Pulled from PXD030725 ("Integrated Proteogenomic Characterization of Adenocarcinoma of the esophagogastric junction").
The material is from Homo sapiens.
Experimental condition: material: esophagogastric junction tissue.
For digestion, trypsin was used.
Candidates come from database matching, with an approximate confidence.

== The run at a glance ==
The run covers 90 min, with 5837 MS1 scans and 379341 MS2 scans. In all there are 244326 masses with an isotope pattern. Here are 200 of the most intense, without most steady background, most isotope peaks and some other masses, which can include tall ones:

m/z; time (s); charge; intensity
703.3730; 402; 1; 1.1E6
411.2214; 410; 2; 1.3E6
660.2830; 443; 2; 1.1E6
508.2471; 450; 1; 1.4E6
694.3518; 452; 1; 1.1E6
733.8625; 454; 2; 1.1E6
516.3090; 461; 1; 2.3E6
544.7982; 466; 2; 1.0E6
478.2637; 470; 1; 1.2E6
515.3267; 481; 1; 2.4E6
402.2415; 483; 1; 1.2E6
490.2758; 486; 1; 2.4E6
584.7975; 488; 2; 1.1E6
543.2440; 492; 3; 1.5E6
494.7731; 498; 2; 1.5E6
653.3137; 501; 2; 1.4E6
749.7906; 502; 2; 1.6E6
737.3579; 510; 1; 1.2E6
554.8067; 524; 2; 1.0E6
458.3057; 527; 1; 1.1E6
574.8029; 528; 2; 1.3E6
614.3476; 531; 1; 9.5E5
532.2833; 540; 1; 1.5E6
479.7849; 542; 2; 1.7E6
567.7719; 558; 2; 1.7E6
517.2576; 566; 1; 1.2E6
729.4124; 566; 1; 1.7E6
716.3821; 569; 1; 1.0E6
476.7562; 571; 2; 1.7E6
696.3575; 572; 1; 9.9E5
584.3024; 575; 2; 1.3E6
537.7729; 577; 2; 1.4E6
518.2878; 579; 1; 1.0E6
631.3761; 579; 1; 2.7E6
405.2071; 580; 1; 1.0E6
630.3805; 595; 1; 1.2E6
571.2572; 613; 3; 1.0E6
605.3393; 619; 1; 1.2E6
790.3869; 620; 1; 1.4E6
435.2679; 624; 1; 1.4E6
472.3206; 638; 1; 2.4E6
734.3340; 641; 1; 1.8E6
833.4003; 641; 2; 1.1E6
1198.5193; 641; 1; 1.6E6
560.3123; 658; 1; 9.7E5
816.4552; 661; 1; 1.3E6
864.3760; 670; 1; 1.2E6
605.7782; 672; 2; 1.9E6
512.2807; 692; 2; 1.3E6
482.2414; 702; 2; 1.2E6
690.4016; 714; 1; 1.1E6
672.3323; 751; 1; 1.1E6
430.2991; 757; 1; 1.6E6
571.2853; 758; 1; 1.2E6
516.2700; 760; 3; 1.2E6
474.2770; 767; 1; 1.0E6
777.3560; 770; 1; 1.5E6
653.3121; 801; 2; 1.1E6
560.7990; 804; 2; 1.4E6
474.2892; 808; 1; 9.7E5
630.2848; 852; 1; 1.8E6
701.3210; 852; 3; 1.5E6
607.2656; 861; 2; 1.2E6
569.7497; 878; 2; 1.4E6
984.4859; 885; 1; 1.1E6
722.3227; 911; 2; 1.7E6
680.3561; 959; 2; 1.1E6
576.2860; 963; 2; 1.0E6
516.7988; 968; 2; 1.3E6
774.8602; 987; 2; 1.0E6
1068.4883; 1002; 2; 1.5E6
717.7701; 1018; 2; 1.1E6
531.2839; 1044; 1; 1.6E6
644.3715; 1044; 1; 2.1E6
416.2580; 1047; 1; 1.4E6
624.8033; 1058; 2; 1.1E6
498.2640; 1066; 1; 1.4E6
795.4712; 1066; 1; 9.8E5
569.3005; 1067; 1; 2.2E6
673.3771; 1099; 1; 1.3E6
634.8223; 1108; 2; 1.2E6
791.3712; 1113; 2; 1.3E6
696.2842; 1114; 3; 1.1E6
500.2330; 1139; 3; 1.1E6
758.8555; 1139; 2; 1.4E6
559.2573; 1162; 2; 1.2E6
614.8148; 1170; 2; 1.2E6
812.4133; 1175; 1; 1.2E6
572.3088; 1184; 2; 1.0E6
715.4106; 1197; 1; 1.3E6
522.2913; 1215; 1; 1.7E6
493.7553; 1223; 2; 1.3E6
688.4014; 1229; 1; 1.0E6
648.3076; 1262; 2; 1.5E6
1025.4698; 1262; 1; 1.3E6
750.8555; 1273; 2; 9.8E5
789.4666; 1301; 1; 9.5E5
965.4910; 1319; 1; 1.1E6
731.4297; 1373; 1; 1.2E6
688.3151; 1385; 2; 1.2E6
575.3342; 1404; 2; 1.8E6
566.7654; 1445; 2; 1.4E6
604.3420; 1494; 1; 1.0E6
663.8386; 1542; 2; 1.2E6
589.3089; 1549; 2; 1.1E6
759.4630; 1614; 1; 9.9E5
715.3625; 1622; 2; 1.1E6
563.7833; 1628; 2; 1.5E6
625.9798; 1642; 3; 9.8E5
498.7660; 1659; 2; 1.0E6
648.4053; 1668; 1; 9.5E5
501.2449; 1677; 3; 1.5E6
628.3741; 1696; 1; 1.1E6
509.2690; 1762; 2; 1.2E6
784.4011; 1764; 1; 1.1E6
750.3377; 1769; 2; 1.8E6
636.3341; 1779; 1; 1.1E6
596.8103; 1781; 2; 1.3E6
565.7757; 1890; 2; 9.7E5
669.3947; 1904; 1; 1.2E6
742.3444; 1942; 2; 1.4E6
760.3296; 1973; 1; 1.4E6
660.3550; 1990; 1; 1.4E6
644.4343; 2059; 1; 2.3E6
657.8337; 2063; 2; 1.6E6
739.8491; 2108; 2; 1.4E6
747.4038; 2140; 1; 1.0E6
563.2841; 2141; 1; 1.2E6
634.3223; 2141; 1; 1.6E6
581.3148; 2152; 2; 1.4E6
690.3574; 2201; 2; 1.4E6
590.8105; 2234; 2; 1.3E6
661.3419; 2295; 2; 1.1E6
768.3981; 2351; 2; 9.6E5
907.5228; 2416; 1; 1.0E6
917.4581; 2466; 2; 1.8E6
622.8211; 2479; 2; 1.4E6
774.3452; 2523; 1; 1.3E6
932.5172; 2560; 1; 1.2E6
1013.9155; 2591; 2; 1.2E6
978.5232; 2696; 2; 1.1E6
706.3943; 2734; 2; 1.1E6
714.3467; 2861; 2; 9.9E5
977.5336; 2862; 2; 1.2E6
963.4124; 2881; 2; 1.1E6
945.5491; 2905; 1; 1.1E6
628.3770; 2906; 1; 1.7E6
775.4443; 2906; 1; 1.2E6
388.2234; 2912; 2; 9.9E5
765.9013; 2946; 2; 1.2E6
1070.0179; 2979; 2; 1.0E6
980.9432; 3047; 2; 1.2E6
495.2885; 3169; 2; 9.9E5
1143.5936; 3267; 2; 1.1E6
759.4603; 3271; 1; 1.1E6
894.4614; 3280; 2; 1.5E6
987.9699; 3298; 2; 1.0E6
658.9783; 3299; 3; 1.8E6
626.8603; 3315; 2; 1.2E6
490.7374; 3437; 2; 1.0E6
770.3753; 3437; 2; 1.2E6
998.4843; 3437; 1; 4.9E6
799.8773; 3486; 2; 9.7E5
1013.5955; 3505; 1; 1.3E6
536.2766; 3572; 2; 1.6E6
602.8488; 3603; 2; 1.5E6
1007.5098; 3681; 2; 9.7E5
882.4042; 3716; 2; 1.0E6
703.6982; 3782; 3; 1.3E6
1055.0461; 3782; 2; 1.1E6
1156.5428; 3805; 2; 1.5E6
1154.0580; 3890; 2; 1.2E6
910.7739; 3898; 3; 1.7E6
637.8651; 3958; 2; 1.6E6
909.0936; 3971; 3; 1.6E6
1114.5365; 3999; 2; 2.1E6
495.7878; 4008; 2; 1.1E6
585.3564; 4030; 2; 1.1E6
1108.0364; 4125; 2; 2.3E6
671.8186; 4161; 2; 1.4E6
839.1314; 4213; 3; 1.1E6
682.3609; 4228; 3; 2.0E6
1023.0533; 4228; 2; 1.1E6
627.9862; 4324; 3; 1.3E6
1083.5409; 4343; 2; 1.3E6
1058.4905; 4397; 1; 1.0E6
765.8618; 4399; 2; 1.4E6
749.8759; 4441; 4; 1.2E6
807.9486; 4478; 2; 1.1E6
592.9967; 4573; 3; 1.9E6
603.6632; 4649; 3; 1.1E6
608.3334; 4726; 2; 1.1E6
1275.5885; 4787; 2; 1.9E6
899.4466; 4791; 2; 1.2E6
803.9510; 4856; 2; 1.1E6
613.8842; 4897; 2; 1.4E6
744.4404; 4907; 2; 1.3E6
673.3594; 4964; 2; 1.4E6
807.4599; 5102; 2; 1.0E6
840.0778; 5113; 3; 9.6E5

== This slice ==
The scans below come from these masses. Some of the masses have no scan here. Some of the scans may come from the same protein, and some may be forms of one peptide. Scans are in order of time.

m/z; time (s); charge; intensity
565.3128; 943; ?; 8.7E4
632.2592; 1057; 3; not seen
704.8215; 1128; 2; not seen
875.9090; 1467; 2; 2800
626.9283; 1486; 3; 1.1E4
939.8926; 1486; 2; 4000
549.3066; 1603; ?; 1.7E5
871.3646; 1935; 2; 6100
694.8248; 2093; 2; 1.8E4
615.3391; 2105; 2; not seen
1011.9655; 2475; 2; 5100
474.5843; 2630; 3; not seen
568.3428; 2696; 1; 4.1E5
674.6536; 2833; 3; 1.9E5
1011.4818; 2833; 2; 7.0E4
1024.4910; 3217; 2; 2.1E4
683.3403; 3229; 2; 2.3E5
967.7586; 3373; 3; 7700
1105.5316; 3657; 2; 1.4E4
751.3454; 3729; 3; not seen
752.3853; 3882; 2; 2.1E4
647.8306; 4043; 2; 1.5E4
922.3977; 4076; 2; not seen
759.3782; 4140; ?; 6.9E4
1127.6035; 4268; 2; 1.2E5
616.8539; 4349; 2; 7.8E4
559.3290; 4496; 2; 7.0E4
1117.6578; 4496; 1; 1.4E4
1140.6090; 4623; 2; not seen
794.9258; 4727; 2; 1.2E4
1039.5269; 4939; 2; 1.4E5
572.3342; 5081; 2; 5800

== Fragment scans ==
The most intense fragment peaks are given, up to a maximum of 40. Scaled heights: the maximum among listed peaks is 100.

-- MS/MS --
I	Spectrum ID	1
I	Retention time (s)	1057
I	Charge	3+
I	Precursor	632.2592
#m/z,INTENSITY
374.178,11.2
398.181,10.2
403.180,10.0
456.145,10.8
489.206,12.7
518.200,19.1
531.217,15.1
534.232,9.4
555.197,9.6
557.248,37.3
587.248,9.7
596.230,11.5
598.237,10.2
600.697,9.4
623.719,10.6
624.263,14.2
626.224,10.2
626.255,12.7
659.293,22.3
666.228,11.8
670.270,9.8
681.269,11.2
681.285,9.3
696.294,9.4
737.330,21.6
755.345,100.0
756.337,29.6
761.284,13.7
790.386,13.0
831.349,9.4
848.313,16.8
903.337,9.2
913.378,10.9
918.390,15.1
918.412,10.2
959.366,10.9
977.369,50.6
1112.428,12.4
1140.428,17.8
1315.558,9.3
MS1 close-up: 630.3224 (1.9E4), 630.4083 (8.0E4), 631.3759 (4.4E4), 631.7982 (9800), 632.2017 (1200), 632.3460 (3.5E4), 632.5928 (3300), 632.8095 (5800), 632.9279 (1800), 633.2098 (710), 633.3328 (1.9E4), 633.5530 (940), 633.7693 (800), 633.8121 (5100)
First choice: DTYHPM(+15.99)SEYPTYHTH (confidence 65%); alternatively DTYHP(+15.99)MSEYPTYHTH (confidence 10%); alternatively other (confidence 25%)
These differ only in where the modification sits.
Source protein: Mucin-1 (MUC1, P15941), if the peptide is right
Interpreted peaks for the leading candidate: {"y6": 755.345, "b8": 977.369, "y4": 557.248, "y6-H2O": 737.330, "b9": 1140.428, "b7": 848.313, "b6": 761.284, "p-H2O^3+": 626.255, "a9": 1112.428, "b8-H2O": 959.366, "int YHP": 398.181, "y7": 918.412}

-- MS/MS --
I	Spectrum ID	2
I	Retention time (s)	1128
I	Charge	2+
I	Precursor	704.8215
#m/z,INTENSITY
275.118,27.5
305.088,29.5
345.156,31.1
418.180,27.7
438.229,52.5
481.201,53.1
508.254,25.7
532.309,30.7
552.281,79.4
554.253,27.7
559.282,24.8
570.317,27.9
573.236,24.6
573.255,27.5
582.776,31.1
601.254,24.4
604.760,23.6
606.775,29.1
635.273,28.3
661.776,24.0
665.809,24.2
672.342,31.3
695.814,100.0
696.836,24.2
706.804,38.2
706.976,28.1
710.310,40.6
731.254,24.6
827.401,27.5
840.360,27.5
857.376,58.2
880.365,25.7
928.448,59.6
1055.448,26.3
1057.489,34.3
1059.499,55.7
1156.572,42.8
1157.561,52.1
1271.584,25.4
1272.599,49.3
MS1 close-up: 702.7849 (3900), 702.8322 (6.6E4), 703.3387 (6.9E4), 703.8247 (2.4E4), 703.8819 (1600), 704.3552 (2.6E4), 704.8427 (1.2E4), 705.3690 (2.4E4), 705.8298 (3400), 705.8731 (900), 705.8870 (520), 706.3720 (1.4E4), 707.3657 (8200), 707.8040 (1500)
First choice: HDVETQFNQYK (confidence 99%)
Source protein: Mucin-1 (MUC1, P15941)
Interpreted peaks: {"p-H2O^2+": 695.814, "y4": 552.281, "y7": 928.448, "b7": 857.376, "b4": 481.201, "y3": 438.229, "b6": 710.310, "y8": 1057.489, "y6": 827.401, "y10": 1271.584}

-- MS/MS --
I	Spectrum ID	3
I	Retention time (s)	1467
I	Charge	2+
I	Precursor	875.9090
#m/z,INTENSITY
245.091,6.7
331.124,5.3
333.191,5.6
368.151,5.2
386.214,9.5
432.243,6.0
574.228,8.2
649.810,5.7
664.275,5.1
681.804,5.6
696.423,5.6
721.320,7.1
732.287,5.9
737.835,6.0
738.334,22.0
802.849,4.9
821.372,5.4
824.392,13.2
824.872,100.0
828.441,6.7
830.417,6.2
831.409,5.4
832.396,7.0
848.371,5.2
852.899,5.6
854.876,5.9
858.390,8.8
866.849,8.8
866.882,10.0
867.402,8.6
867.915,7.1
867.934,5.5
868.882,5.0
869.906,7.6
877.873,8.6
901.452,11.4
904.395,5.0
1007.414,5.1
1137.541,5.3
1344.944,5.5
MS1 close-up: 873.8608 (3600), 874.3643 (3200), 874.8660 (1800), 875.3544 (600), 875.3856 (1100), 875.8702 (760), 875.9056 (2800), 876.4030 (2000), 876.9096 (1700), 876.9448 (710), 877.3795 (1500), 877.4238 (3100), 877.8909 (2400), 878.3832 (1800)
First choice: LYLNC(+57.02)GEASQTQNPR (confidence 90%)
Source protein: Guanine nucleotide exchange factor subunit RIC1 (RIC1, Q4ADV7)
Interpreted peaks: {"y8": 901.452, "y3": 386.214, "p-NH3^2+": 867.402, "b6": 721.320, "y7": 830.417, "y13^2+": 737.835, "b8-NH3": 904.395}

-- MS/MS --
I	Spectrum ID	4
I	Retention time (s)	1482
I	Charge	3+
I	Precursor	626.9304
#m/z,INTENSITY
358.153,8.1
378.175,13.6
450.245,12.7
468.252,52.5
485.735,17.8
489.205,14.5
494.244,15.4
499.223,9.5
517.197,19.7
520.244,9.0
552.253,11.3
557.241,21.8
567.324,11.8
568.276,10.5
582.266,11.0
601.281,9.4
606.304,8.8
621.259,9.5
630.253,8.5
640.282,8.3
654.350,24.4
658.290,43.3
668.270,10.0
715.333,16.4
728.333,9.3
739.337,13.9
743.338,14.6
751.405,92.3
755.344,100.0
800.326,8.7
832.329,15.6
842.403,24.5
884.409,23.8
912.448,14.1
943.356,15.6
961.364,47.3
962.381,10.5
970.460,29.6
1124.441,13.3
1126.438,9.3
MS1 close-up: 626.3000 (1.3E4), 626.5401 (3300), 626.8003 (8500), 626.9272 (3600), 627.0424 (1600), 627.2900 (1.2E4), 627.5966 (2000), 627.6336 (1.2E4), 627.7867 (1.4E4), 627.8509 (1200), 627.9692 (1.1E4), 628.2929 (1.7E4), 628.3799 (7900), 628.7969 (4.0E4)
First choice: DTYHPMSEYPTYHTH (confidence 90%)
Source protein: Mucin-1 (MUC1, P15941)
Interpreted peaks: {"y6": 755.344, "b8": 961.364, "y5": 658.290, "y4": 557.241, "b4": 517.197, "b7": 832.329, "b8-H2O": 943.356, "a4": 489.205, "y6^2+": 378.175, "b9": 1124.441, "p-NH3^3+": 621.259, "y5-H2O": 640.282}

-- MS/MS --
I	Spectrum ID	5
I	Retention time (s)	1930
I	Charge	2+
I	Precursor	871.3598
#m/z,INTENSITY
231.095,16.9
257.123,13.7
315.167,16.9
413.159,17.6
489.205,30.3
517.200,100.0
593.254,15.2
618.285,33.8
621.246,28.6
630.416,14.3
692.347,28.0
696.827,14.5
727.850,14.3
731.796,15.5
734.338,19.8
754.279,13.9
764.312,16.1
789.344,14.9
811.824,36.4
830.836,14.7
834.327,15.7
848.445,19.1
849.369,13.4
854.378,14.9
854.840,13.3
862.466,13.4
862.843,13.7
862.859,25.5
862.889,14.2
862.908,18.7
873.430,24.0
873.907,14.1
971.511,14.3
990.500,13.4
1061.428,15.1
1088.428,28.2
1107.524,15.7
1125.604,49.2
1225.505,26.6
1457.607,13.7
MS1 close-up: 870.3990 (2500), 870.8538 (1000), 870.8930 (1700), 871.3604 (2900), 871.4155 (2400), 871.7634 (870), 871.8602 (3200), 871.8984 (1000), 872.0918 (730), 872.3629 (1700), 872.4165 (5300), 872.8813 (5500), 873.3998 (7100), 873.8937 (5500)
First choice: DTYHPMSEYPTYHT (confidence 65%); alternatively other (confidence 35%)
Source protein: Mucin-1 (MUC1, P15941), if the peptide is right
Interpreted peaks: {"b4": 517.200, "b13^2+": 811.824, "y5": 618.285, "a4": 489.205, "y10": 1225.505, "y2": 257.123, "p-NH3^2+": 862.843}

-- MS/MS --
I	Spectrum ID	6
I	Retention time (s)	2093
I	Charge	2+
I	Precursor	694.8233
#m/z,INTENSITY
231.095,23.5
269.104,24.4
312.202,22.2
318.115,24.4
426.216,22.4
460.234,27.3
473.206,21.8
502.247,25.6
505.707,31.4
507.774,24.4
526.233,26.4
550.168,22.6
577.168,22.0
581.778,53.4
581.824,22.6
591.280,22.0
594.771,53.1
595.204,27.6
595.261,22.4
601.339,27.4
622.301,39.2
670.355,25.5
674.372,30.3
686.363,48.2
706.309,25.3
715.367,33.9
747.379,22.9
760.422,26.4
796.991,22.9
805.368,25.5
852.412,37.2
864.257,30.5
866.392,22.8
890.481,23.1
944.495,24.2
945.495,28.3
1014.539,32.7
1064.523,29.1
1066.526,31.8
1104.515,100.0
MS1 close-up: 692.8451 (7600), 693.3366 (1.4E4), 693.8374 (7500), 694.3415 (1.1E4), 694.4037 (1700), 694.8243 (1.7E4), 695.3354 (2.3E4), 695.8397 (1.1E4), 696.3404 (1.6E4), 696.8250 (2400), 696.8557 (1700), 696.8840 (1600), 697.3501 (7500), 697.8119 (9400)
First choice: FHC(+57.02)ANLTSWPR (confidence 60%); alternatively other (confidence 40%)
Source protein: Protein cereblon (CRBN, Q96SW2), if the peptide is right
Interpreted peaks: {"y9": 1104.515, "y8 M+1": 945.495, "y8": 944.495}

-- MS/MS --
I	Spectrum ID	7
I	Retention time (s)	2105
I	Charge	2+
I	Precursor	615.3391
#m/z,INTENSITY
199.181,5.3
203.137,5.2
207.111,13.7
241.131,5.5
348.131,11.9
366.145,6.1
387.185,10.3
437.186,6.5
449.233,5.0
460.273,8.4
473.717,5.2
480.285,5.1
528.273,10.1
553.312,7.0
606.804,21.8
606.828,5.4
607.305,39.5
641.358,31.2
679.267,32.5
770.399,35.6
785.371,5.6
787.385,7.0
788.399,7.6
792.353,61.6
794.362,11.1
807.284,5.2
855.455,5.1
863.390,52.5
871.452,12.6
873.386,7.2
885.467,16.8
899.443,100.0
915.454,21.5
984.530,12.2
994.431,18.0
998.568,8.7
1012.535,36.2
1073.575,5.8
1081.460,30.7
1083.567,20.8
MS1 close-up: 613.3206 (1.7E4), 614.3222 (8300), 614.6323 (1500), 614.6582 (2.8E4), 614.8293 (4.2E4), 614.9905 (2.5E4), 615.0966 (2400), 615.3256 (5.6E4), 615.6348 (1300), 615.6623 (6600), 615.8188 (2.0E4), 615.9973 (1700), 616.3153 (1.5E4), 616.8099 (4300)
First choice: REEILEEIAK (confidence 99%)
Source protein: RNA-binding protein 47 (RBM47, A0AV96)
Interpreted peaks: {"b7": 899.443, "b8": 1012.535, "b6": 770.399, "b5": 641.358, "b9": 1083.567, "a7": 871.452, "a8": 984.530, "b4": 528.273, "y4": 460.273, "y9": 1073.575, "p-NH3^2+": 606.828}

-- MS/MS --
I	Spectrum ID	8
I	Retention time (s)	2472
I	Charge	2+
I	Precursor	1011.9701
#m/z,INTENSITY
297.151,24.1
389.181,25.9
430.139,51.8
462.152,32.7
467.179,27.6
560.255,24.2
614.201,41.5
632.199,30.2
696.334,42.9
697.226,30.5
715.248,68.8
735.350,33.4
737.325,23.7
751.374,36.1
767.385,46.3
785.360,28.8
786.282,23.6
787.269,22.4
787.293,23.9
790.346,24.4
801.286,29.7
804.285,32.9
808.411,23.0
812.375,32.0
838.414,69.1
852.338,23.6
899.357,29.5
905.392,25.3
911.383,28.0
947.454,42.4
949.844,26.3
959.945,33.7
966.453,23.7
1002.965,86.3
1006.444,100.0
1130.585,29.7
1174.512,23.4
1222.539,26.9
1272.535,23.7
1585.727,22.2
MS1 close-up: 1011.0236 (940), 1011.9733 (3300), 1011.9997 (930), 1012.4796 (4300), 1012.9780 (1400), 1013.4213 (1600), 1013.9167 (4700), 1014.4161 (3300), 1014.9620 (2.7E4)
First choice: none found

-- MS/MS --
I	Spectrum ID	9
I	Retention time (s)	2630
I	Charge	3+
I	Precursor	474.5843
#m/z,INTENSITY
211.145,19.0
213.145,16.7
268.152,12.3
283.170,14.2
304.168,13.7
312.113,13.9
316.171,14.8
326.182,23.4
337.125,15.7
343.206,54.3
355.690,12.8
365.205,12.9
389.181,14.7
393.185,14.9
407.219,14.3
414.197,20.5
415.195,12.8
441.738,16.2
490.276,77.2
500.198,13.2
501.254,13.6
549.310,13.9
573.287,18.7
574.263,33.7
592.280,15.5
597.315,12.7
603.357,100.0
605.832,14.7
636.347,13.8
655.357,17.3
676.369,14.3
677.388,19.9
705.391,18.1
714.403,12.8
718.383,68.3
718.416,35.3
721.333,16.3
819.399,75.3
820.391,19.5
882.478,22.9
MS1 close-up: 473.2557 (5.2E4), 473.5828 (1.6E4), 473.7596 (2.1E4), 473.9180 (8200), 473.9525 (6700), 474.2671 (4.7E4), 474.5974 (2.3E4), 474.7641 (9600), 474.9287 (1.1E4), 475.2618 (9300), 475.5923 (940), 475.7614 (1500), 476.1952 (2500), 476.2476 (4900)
First choice: KNYGQLDIFPAR (confidence 90%)
Source protein: Mucin-1 (MUC1, P15941)
Interpreted peaks: {"y5": 603.357, "y4": 490.276, "b7": 819.399, "y6": 718.383, "y3": 343.206, "b5-NH3": 574.263, "y3-NH3": 326.182, "int GQLD": 414.197, "b3-NH3": 389.181}

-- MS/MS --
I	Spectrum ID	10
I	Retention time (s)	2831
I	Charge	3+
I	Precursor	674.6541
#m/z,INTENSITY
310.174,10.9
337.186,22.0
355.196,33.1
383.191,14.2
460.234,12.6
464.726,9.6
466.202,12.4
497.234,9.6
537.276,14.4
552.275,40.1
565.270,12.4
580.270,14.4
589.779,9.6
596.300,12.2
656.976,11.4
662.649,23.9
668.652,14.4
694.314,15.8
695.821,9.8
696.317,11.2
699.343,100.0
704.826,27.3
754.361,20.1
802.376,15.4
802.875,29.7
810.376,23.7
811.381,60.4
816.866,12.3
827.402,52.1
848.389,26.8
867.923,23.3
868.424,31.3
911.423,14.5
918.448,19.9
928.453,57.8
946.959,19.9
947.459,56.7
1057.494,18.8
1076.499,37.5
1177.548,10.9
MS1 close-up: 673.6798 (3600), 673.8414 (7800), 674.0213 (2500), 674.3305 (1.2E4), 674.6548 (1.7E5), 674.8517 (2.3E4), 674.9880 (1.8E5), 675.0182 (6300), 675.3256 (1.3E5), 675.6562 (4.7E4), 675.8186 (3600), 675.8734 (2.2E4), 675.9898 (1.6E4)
Compared with scan 2, this peptide measures about 613.31 Da heavier. Shared peaks include scan 2's y4, y6, y7 and y8.
First choice: EGTINVHDVETQFNQYK (confidence 99%)
Source protein: Mucin-1 (MUC1, P15941)
Interpreted peaks: {"y5": 699.343, "y13^2+": 811.381, "y7": 928.453, "b9-H2O": 947.459, "y6": 827.402, "y4": 552.275, "b10-H2O": 1076.499, "y14^2+ M+1": 868.424, "y13-NH3^2+": 802.875, "y11^2+": 704.826, "b8-H2O": 848.389, "y6-NH3": 810.376, "y14^2+": 867.923, "y12^2+": 754.361, "y16^2+": 946.959, "y15^2+": 918.448, "y8": 1057.494, "y13-H2O^2+": 802.376, "y7-NH3": 911.423, "p-H2O^3+": 668.652, "b4-H2O": 383.191, "int NVHD": 466.202, "b6-H2O": 596.300, "y11-NH3^2+": 696.317, "b11-H2O": 1177.548, "y2": 310.174, "y11-H2O^2+": 695.821, "y7^2+": 464.726, "b5-H2O": 497.234}

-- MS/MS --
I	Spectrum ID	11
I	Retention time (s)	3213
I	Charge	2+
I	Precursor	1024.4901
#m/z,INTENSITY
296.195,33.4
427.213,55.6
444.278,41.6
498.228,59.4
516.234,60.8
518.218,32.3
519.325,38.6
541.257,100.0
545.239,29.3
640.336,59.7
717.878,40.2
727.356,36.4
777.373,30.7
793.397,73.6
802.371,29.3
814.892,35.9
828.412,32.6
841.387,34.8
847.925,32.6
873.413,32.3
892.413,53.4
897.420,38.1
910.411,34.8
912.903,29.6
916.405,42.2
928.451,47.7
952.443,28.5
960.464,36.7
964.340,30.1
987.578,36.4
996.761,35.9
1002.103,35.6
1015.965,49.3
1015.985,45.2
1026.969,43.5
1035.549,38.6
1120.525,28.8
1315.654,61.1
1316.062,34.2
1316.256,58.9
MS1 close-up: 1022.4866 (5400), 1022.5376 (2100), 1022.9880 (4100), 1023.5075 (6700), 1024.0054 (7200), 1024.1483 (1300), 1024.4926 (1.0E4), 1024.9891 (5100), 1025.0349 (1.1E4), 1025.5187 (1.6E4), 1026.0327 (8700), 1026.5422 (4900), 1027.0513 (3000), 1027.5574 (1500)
First choice: (+26.02)-EGTINVHDVETQFNQYK (confidence 35%); alternatively other (confidence 65%)
Source protein: Mucin-1 (MUC1, P15941), if the peptide is right
Interpreted peaks: {"b5": 541.257, "b6": 640.336, "b4": 427.213, "b8": 892.413, "y7": 928.451, "p-NH3^2+": 1015.985, "b7": 777.373, "y13-H2O^2+": 802.371, "b10": 1120.525}

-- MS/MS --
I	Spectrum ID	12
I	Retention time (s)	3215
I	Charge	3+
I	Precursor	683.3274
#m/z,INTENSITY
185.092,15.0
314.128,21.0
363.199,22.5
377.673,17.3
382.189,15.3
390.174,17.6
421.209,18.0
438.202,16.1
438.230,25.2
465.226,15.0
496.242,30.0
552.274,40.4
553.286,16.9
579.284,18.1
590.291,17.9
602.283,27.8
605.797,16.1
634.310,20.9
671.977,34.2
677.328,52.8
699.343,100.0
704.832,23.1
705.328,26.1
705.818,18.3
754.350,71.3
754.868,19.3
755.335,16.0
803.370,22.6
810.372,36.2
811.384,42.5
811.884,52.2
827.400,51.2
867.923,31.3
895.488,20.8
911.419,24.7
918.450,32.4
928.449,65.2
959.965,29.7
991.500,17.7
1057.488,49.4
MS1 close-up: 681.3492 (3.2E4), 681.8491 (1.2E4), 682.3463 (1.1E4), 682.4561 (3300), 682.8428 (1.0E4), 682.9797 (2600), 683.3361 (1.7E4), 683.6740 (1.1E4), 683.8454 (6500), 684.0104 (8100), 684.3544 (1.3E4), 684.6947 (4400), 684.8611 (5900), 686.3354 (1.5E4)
Against scan 10, the neutral mass is about 26.02 Da heavier. Recurring here: that scan's y6, y7, y8, y11^2+, y12^2+, y13^2+, y14^2+ and y15^2+.
First choice: (+26.02)-EGTINVHDVETQFNQYK (confidence 60%); alternatively other (confidence 40%)
Source protein: Mucin-1 (MUC1, P15941), if the peptide is right
Interpreted peaks: {"y5": 699.343, "y12^2+": 754.350, "y7": 928.449, "p-H2O^3+": 677.328, "y13^2+ M+1": 811.884, "y6": 827.400, "y8": 1057.488, "y13^2+": 811.384, "y4": 552.274, "y6-NH3": 810.372, "y15^2+": 918.450, "y14^2+": 867.923, "b9^2+": 496.242, "b11-H2O^2+": 602.283, "y11^2+ M+1": 705.328, "y3": 438.230, "y7-NH3": 911.419, "y11^2+": 704.832, "y3-NH3": 421.209, "b9": 991.500, "int QFN": 390.174, "b8-NH3^2+": 438.202, "a2": 185.092}

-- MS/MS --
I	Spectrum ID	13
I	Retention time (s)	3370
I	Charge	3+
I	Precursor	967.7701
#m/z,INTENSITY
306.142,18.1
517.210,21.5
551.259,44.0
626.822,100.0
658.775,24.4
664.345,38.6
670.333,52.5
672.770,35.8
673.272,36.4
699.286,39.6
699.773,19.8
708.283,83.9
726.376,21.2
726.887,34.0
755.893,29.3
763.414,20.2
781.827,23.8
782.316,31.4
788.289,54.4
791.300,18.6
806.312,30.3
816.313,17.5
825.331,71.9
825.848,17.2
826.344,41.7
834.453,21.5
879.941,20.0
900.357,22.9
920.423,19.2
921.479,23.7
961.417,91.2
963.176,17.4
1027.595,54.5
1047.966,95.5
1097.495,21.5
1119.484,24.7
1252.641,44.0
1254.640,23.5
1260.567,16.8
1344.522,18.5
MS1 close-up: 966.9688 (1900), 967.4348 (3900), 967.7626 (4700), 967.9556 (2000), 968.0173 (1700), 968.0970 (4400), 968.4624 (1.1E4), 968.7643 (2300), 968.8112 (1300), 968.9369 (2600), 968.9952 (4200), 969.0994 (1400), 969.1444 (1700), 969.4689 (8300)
First choice: N(+0.98)GSETHTGNTGSEAAFSPSFSAVISTSEK (confidence 65%); alternatively NGSETHTGN(+0.98)TGSEAAFSPSFSAVISTSEK (confidence 10%); alternatively other (confidence 25%)
These differ only in where the modification sits.
Source protein: Inositol polyphosphate 1-phosphatase (INPP1, P49441), if the peptide is right
Interpreted peaks for the leading candidate: {"y12^2+": 626.822, "b15^2+": 708.283, "b17^2+": 825.331, "y13^2+": 670.333, "y5": 551.259, "y12": 1252.641, "b15-H2O^2+": 699.286, "y6": 664.345, "b14^2+ M+1": 673.272, "b14^2+": 672.770, "b23^2+": 1119.484, "b16^2+": 781.827, "y9": 921.479, "y8": 834.453, "y7": 763.414, "b15-NH3^2+": 699.773, "b14": 1344.522, "int AFS": 306.142, "b17-H2O^2+": 816.313}

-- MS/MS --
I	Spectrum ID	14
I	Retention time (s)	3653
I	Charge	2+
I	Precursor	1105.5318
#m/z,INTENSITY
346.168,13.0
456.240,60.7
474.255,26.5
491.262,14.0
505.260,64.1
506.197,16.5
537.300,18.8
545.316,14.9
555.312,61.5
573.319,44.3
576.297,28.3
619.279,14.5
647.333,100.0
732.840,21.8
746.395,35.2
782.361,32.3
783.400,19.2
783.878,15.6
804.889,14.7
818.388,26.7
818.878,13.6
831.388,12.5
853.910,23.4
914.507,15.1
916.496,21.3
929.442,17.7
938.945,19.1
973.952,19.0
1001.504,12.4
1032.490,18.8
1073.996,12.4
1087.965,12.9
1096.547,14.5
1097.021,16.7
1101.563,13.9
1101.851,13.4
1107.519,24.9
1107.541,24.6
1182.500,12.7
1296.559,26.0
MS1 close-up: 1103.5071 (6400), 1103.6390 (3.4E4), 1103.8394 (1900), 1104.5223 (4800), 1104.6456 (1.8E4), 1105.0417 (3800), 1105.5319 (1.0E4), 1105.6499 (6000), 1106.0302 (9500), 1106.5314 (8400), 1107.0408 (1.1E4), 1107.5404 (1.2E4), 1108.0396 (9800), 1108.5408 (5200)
First choice: VSAGN(+0.98)GGSSLSYTNPAVAATSANL (confidence 75%); alternatively other (confidence 25%)
Source protein: Mucin-1 (MUC1, P15941), if the peptide is right
Interpreted peaks: {"y7": 647.333, "y5": 505.260, "y8": 746.395, "y6": 576.297, "b14": 1296.559, "p-NH3^2+": 1097.021, "y10": 914.507, "p-H2O^2+": 1096.547, "b10": 831.388}

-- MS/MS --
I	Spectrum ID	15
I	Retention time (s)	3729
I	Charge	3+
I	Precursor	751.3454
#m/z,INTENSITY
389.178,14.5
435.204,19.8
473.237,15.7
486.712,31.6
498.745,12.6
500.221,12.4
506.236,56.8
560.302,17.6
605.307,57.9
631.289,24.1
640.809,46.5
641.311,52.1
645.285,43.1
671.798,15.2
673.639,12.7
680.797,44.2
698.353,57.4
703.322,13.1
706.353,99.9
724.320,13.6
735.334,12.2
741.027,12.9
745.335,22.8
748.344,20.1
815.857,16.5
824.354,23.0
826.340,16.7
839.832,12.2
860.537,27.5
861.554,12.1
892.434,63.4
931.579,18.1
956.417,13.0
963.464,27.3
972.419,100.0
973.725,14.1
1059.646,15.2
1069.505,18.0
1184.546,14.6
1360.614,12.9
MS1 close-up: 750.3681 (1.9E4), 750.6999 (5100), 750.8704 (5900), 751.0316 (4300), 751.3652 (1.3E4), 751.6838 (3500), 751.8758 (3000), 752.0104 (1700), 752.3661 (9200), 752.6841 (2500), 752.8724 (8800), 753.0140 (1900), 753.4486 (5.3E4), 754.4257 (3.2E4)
First choice: PSTEHSWFPGYAWTVAQC(+57.02)K (confidence 90%)
Source protein: Protein cereblon (CRBN, Q96SW2)
Interpreted peaks: {"b8": 972.419, "y6": 706.353, "y7": 892.434, "y5": 605.307, "y4": 506.236, "y11^2+ M+1": 641.311, "y11^2+": 640.809, "b12^2+": 680.797, "b11^2+": 645.285, "b8^2+": 486.712, "y8": 963.464, "b14^2+": 824.354, "p-H2O^3+": 745.335, "y3": 435.204, "y8-H2O^2+": 473.237, "b12-H2O^2+": 671.798, "int PGYA": 389.178, "b12": 1360.614}

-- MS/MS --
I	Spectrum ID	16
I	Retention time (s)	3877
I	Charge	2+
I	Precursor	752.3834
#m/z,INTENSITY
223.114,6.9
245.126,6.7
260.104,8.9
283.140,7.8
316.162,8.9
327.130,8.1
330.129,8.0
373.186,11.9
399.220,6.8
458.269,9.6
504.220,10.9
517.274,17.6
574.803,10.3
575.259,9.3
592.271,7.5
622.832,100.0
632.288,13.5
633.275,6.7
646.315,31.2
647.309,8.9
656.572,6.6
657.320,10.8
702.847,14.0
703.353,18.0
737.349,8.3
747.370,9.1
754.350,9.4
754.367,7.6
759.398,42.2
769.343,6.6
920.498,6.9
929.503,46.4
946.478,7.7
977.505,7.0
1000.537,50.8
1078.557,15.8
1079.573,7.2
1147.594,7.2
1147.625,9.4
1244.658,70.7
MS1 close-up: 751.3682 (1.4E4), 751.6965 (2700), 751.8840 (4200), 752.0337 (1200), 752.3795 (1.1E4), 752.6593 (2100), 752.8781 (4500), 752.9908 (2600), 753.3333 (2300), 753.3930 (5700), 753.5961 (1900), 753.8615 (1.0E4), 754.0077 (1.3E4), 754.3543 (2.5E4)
First choice: VC(+57.02)PFAGILEN(+0.98)GAVR (confidence 90%)
Source protein: Beta-2-glycoprotein 1 (APOH, P02749)
Interpreted peaks: {"y12^2+": 622.832, "y12": 1244.658, "y10": 1000.537, "y9": 929.503, "y7": 759.398, "y6": 646.315, "y13^2+ M+1": 703.353, "y5": 517.274, "y13^2+": 702.847, "b6": 632.288, "int PFAG": 373.186, "b4": 504.220, "y11": 1147.625, "b5": 575.259, "int PFA": 316.162, "b2": 260.104, "int PF": 245.126}

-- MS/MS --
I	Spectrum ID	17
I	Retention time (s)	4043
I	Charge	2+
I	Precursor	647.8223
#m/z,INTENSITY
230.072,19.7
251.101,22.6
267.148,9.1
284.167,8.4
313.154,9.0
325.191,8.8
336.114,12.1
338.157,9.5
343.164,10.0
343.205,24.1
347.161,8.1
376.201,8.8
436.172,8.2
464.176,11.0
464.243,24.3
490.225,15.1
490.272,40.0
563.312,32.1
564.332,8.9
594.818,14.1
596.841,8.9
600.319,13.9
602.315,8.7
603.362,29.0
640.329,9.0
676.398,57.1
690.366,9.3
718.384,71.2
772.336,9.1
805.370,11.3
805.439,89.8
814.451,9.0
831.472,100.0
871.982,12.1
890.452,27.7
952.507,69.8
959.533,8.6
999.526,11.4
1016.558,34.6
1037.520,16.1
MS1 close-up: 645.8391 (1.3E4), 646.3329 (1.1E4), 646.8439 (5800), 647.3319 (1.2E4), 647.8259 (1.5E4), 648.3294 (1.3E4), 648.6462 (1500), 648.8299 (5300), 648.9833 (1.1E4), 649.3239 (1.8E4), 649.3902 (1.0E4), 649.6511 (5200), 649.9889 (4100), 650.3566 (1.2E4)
Relative to scan 9, this peptide measures about 127.10 Da lighter. The peaks in common include that scan's y3, y4, y5 and y6.
First choice: N(+0.98)YGQLDIFPAR (confidence 98%)
Source protein: Mucin-1 (MUC1, P15941)
Interpreted peaks: {"y7": 831.472, "y6": 718.384, "y4": 490.272, "y9": 1016.558, "y5": 603.362, "y3": 343.205, "a2": 251.101, "b3": 336.114, "y9-NH3": 999.526, "b7": 805.370, "b4": 464.176, "y7-NH3": 814.451, "y8": 959.533}

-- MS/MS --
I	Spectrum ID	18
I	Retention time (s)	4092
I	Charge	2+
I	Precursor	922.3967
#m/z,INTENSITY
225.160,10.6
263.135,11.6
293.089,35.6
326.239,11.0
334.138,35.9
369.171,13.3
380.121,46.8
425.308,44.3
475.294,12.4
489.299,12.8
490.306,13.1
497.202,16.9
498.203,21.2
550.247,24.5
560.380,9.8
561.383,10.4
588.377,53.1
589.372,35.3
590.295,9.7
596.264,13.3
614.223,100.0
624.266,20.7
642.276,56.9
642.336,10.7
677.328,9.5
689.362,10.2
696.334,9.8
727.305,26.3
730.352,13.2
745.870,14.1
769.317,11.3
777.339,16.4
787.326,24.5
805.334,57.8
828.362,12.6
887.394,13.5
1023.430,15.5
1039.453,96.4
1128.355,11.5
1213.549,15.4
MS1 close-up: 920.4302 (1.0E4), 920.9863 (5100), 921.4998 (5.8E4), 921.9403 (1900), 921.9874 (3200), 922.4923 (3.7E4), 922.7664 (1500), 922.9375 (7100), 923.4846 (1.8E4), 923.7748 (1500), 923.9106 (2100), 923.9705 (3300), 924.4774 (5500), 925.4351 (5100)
First choice: YTTFEYPNTISFSC(+57.02)N (confidence 99%)
Source protein: Beta-2-glycoprotein 1 (APOH, P02749)
Interpreted peaks: {"y5": 614.223, "y9": 1039.453, "b6": 805.334, "b5": 642.276, "y3": 380.121, "y2": 293.089, "y6": 727.305, "b6-H2O": 787.326, "b5-H2O": 624.266, "a6": 777.339, "b10-NH3": 1213.549, "y7": 828.362}

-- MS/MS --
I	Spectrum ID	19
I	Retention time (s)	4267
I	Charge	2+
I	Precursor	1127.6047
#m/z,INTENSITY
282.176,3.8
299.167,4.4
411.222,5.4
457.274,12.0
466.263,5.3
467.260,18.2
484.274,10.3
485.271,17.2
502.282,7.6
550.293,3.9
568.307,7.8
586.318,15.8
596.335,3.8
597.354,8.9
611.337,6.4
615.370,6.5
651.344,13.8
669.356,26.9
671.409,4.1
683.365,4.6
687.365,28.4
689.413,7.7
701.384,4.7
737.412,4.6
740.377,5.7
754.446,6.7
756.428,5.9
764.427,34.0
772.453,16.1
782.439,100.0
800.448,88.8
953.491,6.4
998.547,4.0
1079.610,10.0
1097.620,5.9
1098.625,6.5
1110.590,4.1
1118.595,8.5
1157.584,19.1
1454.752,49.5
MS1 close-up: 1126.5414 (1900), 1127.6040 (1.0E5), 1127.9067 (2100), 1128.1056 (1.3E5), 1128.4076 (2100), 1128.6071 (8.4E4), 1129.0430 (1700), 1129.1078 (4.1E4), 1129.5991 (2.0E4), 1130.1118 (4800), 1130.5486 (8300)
First choice: LGQSVTTIPTVGFNVETVTYK (confidence 99%)
Source protein: ADP-ribosylation factor 6 (ARF6, P62330)
Interpreted peaks: {"b8-H2O": 782.439, "b8": 800.448, "y13": 1454.752, "b7": 687.365, "b7-H2O": 669.356, "y10": 1157.584, "b5-H2O": 467.260, "b5": 485.271, "a8": 772.453, "b6": 586.318, "a5": 457.274, "b11-H2O": 1079.610, "p-H2O^2+": 1118.595, "b6-H2O": 568.307, "b11 M+1": 1098.625, "y8": 953.491, "y5": 611.337, "b11": 1097.620, "y6": 740.377, "y3": 411.222, "b3": 299.167, "b10": 998.547}

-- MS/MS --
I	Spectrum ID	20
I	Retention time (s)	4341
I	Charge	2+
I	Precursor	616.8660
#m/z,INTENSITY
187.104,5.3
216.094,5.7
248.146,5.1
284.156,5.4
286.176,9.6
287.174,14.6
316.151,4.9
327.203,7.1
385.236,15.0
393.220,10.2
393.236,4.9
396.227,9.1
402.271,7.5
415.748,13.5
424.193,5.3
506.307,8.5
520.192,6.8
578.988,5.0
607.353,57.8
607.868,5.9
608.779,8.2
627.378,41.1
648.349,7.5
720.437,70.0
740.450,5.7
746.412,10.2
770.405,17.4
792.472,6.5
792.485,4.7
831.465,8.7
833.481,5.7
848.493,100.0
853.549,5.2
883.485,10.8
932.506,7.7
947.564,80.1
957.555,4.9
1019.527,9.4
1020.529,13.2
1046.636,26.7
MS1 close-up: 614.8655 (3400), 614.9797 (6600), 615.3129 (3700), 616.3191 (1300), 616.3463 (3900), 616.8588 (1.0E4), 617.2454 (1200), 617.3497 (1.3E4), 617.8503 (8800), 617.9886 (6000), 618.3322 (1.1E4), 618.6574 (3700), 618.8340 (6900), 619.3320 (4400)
First choice: SVVVQLTLAFR (confidence 99%)
Source protein: Mucin-1 (MUC1, P15941)
Interpreted peaks: {"y7": 848.493, "y8": 947.564, "y6": 720.437, "y5": 607.353, "y9": 1046.636, "y7-H2O^2+": 415.748, "y3": 393.220, "b3": 286.176, "y7-NH3": 831.465, "y4": 506.307, "int VVQ": 327.203, "p-H2O^2+": 607.868, "b2": 187.104}

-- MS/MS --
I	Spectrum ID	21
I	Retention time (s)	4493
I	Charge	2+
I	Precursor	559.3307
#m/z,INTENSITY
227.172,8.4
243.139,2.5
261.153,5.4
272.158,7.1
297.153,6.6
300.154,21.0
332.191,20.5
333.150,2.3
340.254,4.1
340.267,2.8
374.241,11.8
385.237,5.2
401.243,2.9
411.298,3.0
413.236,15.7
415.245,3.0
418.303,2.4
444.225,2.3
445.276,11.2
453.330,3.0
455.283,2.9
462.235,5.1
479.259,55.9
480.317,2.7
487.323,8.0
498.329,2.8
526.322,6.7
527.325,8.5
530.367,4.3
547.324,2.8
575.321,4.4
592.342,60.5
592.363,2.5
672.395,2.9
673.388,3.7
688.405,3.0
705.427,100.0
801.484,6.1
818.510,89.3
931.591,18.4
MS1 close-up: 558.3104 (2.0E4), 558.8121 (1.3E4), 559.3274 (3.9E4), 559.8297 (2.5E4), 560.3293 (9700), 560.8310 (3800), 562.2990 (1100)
First choice: DAIILIFANK (confidence 95%)
Source protein: ADP-ribosylation factor 6 (ARF6, P62330) (or a close relative)
Interpreted peaks: {"y6": 705.427, "y7": 818.510, "y5": 592.342, "y4": 479.259, "b3": 300.154, "y3": 332.191, "y8": 931.591, "b4": 413.236, "int LIF": 374.241, "int LIFA": 445.276, "int II": 227.172, "int ILIF": 487.323, "a3": 272.158, "b5": 526.322, "y7-NH3": 801.484, "y2": 261.153, "y4-NH3": 462.235, "y5-NH3": 575.321, "y6-NH3": 688.405, "y7-NH3^2+": 401.243, "a5": 498.329}

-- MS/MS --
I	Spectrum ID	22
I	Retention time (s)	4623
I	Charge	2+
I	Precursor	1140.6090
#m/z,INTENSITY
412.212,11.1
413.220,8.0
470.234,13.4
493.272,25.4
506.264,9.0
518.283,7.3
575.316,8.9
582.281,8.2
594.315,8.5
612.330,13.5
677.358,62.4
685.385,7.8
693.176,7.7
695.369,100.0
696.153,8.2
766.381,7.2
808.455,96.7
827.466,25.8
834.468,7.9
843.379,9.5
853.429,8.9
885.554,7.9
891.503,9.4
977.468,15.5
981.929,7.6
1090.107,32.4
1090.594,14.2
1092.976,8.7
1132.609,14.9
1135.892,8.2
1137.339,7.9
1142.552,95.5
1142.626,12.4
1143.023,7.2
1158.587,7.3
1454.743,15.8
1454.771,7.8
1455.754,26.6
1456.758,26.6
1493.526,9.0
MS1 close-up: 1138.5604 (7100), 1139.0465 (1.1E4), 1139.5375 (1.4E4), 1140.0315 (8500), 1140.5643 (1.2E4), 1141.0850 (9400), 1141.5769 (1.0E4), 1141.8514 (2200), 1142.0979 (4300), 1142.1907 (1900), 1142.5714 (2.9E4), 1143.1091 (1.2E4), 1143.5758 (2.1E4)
First choice: (+26.02)-LGQSVTTIPTVGFNVETVTYK (confidence 40%); alternatively other (confidence 60%)
Source protein: ADP-ribosylation factor 6 (ARF6, P62330), if the peptide is right
Interpreted peaks: {"b7-H2O": 695.369, "b8-H2O": 808.455, "y13 M+1": 1455.754, "y13 M+2": 1456.758, "b5-H2O": 493.272, "y13": 1454.743, "b6": 612.330, "b4": 412.212, "b6-H2O": 594.315}

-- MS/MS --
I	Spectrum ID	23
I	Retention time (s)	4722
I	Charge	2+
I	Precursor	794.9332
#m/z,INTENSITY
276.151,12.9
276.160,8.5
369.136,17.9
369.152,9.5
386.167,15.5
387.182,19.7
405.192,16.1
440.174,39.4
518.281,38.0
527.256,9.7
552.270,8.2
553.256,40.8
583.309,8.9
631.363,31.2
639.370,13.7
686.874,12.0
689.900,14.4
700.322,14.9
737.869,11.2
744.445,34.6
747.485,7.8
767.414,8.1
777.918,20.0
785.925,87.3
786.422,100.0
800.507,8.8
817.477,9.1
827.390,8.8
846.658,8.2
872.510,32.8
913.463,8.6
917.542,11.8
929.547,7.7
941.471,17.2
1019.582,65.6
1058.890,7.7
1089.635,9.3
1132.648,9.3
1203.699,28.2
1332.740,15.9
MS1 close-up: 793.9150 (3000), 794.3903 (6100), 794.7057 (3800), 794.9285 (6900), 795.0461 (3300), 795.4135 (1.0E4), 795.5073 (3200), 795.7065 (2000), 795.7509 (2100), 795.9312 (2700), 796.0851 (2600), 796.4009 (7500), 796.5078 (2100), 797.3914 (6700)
First choice: QQEALFQLLIEEK (confidence 99%)
Source protein: Inositol polyphosphate 1-phosphatase (INPP1, P49441)
Interpreted peaks: {"p-NH3^2+": 786.422, "p-H2O^2+": 785.925, "y8": 1019.582, "b5-NH3": 553.256, "b4-NH3": 440.174, "y4": 518.281, "y6": 744.445, "y7": 872.510, "y5": 631.363, "y10": 1203.699, "y3-H2O": 387.182, "b3-NH3": 369.136, "b8-NH3": 941.471, "y3": 405.192, "y11": 1332.740, "b3": 386.167, "b6-NH3": 700.322, "y2": 276.151, "y9": 1132.648, "b7-H2O": 827.390, "b5-H2O": 552.270}

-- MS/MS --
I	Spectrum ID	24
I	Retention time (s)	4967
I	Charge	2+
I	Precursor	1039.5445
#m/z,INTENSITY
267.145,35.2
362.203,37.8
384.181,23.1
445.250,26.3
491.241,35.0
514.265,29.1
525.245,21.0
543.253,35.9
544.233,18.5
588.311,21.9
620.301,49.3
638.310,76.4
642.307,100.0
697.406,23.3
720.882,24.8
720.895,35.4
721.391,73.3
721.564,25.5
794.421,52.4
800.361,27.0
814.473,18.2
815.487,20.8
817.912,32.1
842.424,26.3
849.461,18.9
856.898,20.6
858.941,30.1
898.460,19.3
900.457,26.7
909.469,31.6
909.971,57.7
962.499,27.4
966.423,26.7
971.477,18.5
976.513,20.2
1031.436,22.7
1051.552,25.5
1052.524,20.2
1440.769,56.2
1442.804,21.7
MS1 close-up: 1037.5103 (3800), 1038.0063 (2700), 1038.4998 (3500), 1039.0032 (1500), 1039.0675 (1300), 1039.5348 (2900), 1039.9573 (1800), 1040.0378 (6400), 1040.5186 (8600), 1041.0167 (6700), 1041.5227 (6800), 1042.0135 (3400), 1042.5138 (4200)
First choice: FITEFPLFLQTVVHC(+57.02)AR (confidence 90%)
Source protein: Guanine nucleotide exchange factor subunit RIC1 (RIC1, Q4ADV7)
Interpreted peaks: {"y5": 642.307, "b5": 638.310, "y15^2+ M+1": 909.971, "y12": 1440.769, "y13^2+": 794.421, "b5-H2O": 620.301, "b3": 362.203, "y4": 543.253, "y12^2+": 720.895, "b4": 491.241, "y15^2+": 909.469, "y14^2+": 858.941, "y15-H2O^2+": 900.457, "y7": 842.424}

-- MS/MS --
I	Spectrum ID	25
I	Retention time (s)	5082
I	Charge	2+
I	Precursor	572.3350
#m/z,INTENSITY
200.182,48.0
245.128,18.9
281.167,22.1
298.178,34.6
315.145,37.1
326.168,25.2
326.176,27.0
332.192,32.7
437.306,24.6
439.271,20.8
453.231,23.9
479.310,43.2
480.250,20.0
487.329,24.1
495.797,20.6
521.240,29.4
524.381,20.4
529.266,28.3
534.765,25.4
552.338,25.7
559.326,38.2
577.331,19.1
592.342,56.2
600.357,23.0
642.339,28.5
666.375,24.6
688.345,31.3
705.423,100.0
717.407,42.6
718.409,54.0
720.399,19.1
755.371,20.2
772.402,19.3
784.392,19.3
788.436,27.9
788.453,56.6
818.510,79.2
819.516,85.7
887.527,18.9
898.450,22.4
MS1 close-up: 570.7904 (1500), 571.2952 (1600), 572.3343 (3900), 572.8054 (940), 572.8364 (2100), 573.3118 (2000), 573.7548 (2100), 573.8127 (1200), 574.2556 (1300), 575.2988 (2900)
First choice: (+26.02)-DAIILIFANK (confidence 25%); alternatively (+26.02)-DALLLIFANK (confidence 10%); alternatively other (confidence 65%)
The sequence fits with Ile and with Leu.
Source protein: ADP-ribosylation factor 6 (ARF6, P62330) (or a close relative), if the peptide is right
Interpreted peaks for the leading candidate: {"y6": 705.423, "y7": 818.510, "y5": 592.342, "a3": 298.178, "y3": 332.192, "b5": 552.338, "b3": 326.168, "int ILIF": 487.329}

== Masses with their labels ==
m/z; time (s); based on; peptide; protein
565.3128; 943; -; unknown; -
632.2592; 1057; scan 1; DTYHPM(+15.99)SEYPTYHTH (uncertain); MUC1, if the peptide is right
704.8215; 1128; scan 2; HDVETQFNQYK; MUC1
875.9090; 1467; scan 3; LYLNC(+57.02)GEASQTQNPR; RIC1
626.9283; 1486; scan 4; DTYHPMSEYPTYHTH; MUC1
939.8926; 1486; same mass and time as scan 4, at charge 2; DTYHPMSEYPTYHTH; MUC1
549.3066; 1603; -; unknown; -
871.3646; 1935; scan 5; DTYHPMSEYPTYHT (uncertain); MUC1, if the peptide is right
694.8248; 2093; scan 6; FHC(+57.02)ANLTSWPR (uncertain); CRBN, if the peptide is right
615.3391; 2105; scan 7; REEILEEIAK; RBM47
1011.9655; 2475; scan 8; unknown; -
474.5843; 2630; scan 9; KNYGQLDIFPAR; MUC1
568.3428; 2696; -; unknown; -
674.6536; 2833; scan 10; EGTINVHDVETQFNQYK; MUC1
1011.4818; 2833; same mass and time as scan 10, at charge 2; EGTINVHDVETQFNQYK; MUC1
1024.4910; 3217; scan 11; (+26.02)-EGTINVHDVETQFNQYK (only a guess); MUC1, if the peptide is right
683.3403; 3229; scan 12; (+26.02)-EGTINVHDVETQFNQYK (uncertain); MUC1, if the peptide is right
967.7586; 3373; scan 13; N(+0.98)GSETHTGNTGSEAAFSPSFSAVISTSEK (uncertain); INPP1, if the peptide is right
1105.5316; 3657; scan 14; VSAGN(+0.98)GGSSLSYTNPAVAATSANL (uncertain); MUC1, if the peptide is right
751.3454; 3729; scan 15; PSTEHSWFPGYAWTVAQC(+57.02)K; CRBN
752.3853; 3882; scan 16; VC(+57.02)PFAGILEN(+0.98)GAVR; APOH
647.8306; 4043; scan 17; N(+0.98)YGQLDIFPAR; MUC1
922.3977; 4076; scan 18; YTTFEYPNTISFSC(+57.02)N; APOH
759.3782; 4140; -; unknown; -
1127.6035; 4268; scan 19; LGQSVTTIPTVGFNVETVTYK; ARF6
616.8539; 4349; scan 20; SVVVQLTLAFR; MUC1
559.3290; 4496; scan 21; DAIILIFANK; ARF6 (or a close relative)
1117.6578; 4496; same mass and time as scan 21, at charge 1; DAIILIFANK; ARF6 (or a close relative)
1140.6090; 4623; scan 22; (+26.02)-LGQSVTTIPTVGFNVETVTYK (only a guess); ARF6, if the peptide is right
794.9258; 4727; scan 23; QQEALFQLLIEEK; INPP1
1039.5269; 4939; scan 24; FITEFPLFLQTVVHC(+57.02)AR; RIC1
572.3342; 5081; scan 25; (+26.02)-DAIILIFANK (only a guess); ARF6 (or a close relative), if the peptide is right

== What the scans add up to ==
- Scans 2, 4, 9, 10, 17 and 20: 6 peptides of Mucin-1 (MUC1, P15941). These scans cover residues 1098-1125 and 1189-1215 of its 1255 residues. Scans 1, 5, 11, 12 and 14 may belong here too.
- Scans 3 and 24: 2 peptides of Guanine nucleotide exchange factor subunit RIC1 (RIC1, Q4ADV7). These scans cover residues 430-444 and 890-906 of its 1423 residues.
- Scans 16 and 18: 2 peptides of Beta-2-glycoprotein 1 (APOH, P02749). These scans cover residues 83-111 of its 345 residues.
- Scans 19 and 21: 2 peptides of ADP-ribosylation factor 6 (ARF6, P62330). These scans cover residues 35-55 and 114-123 of its 175 residues. 1 of the peptides could also come from a close relative. Scans 22 and 25 may belong here too.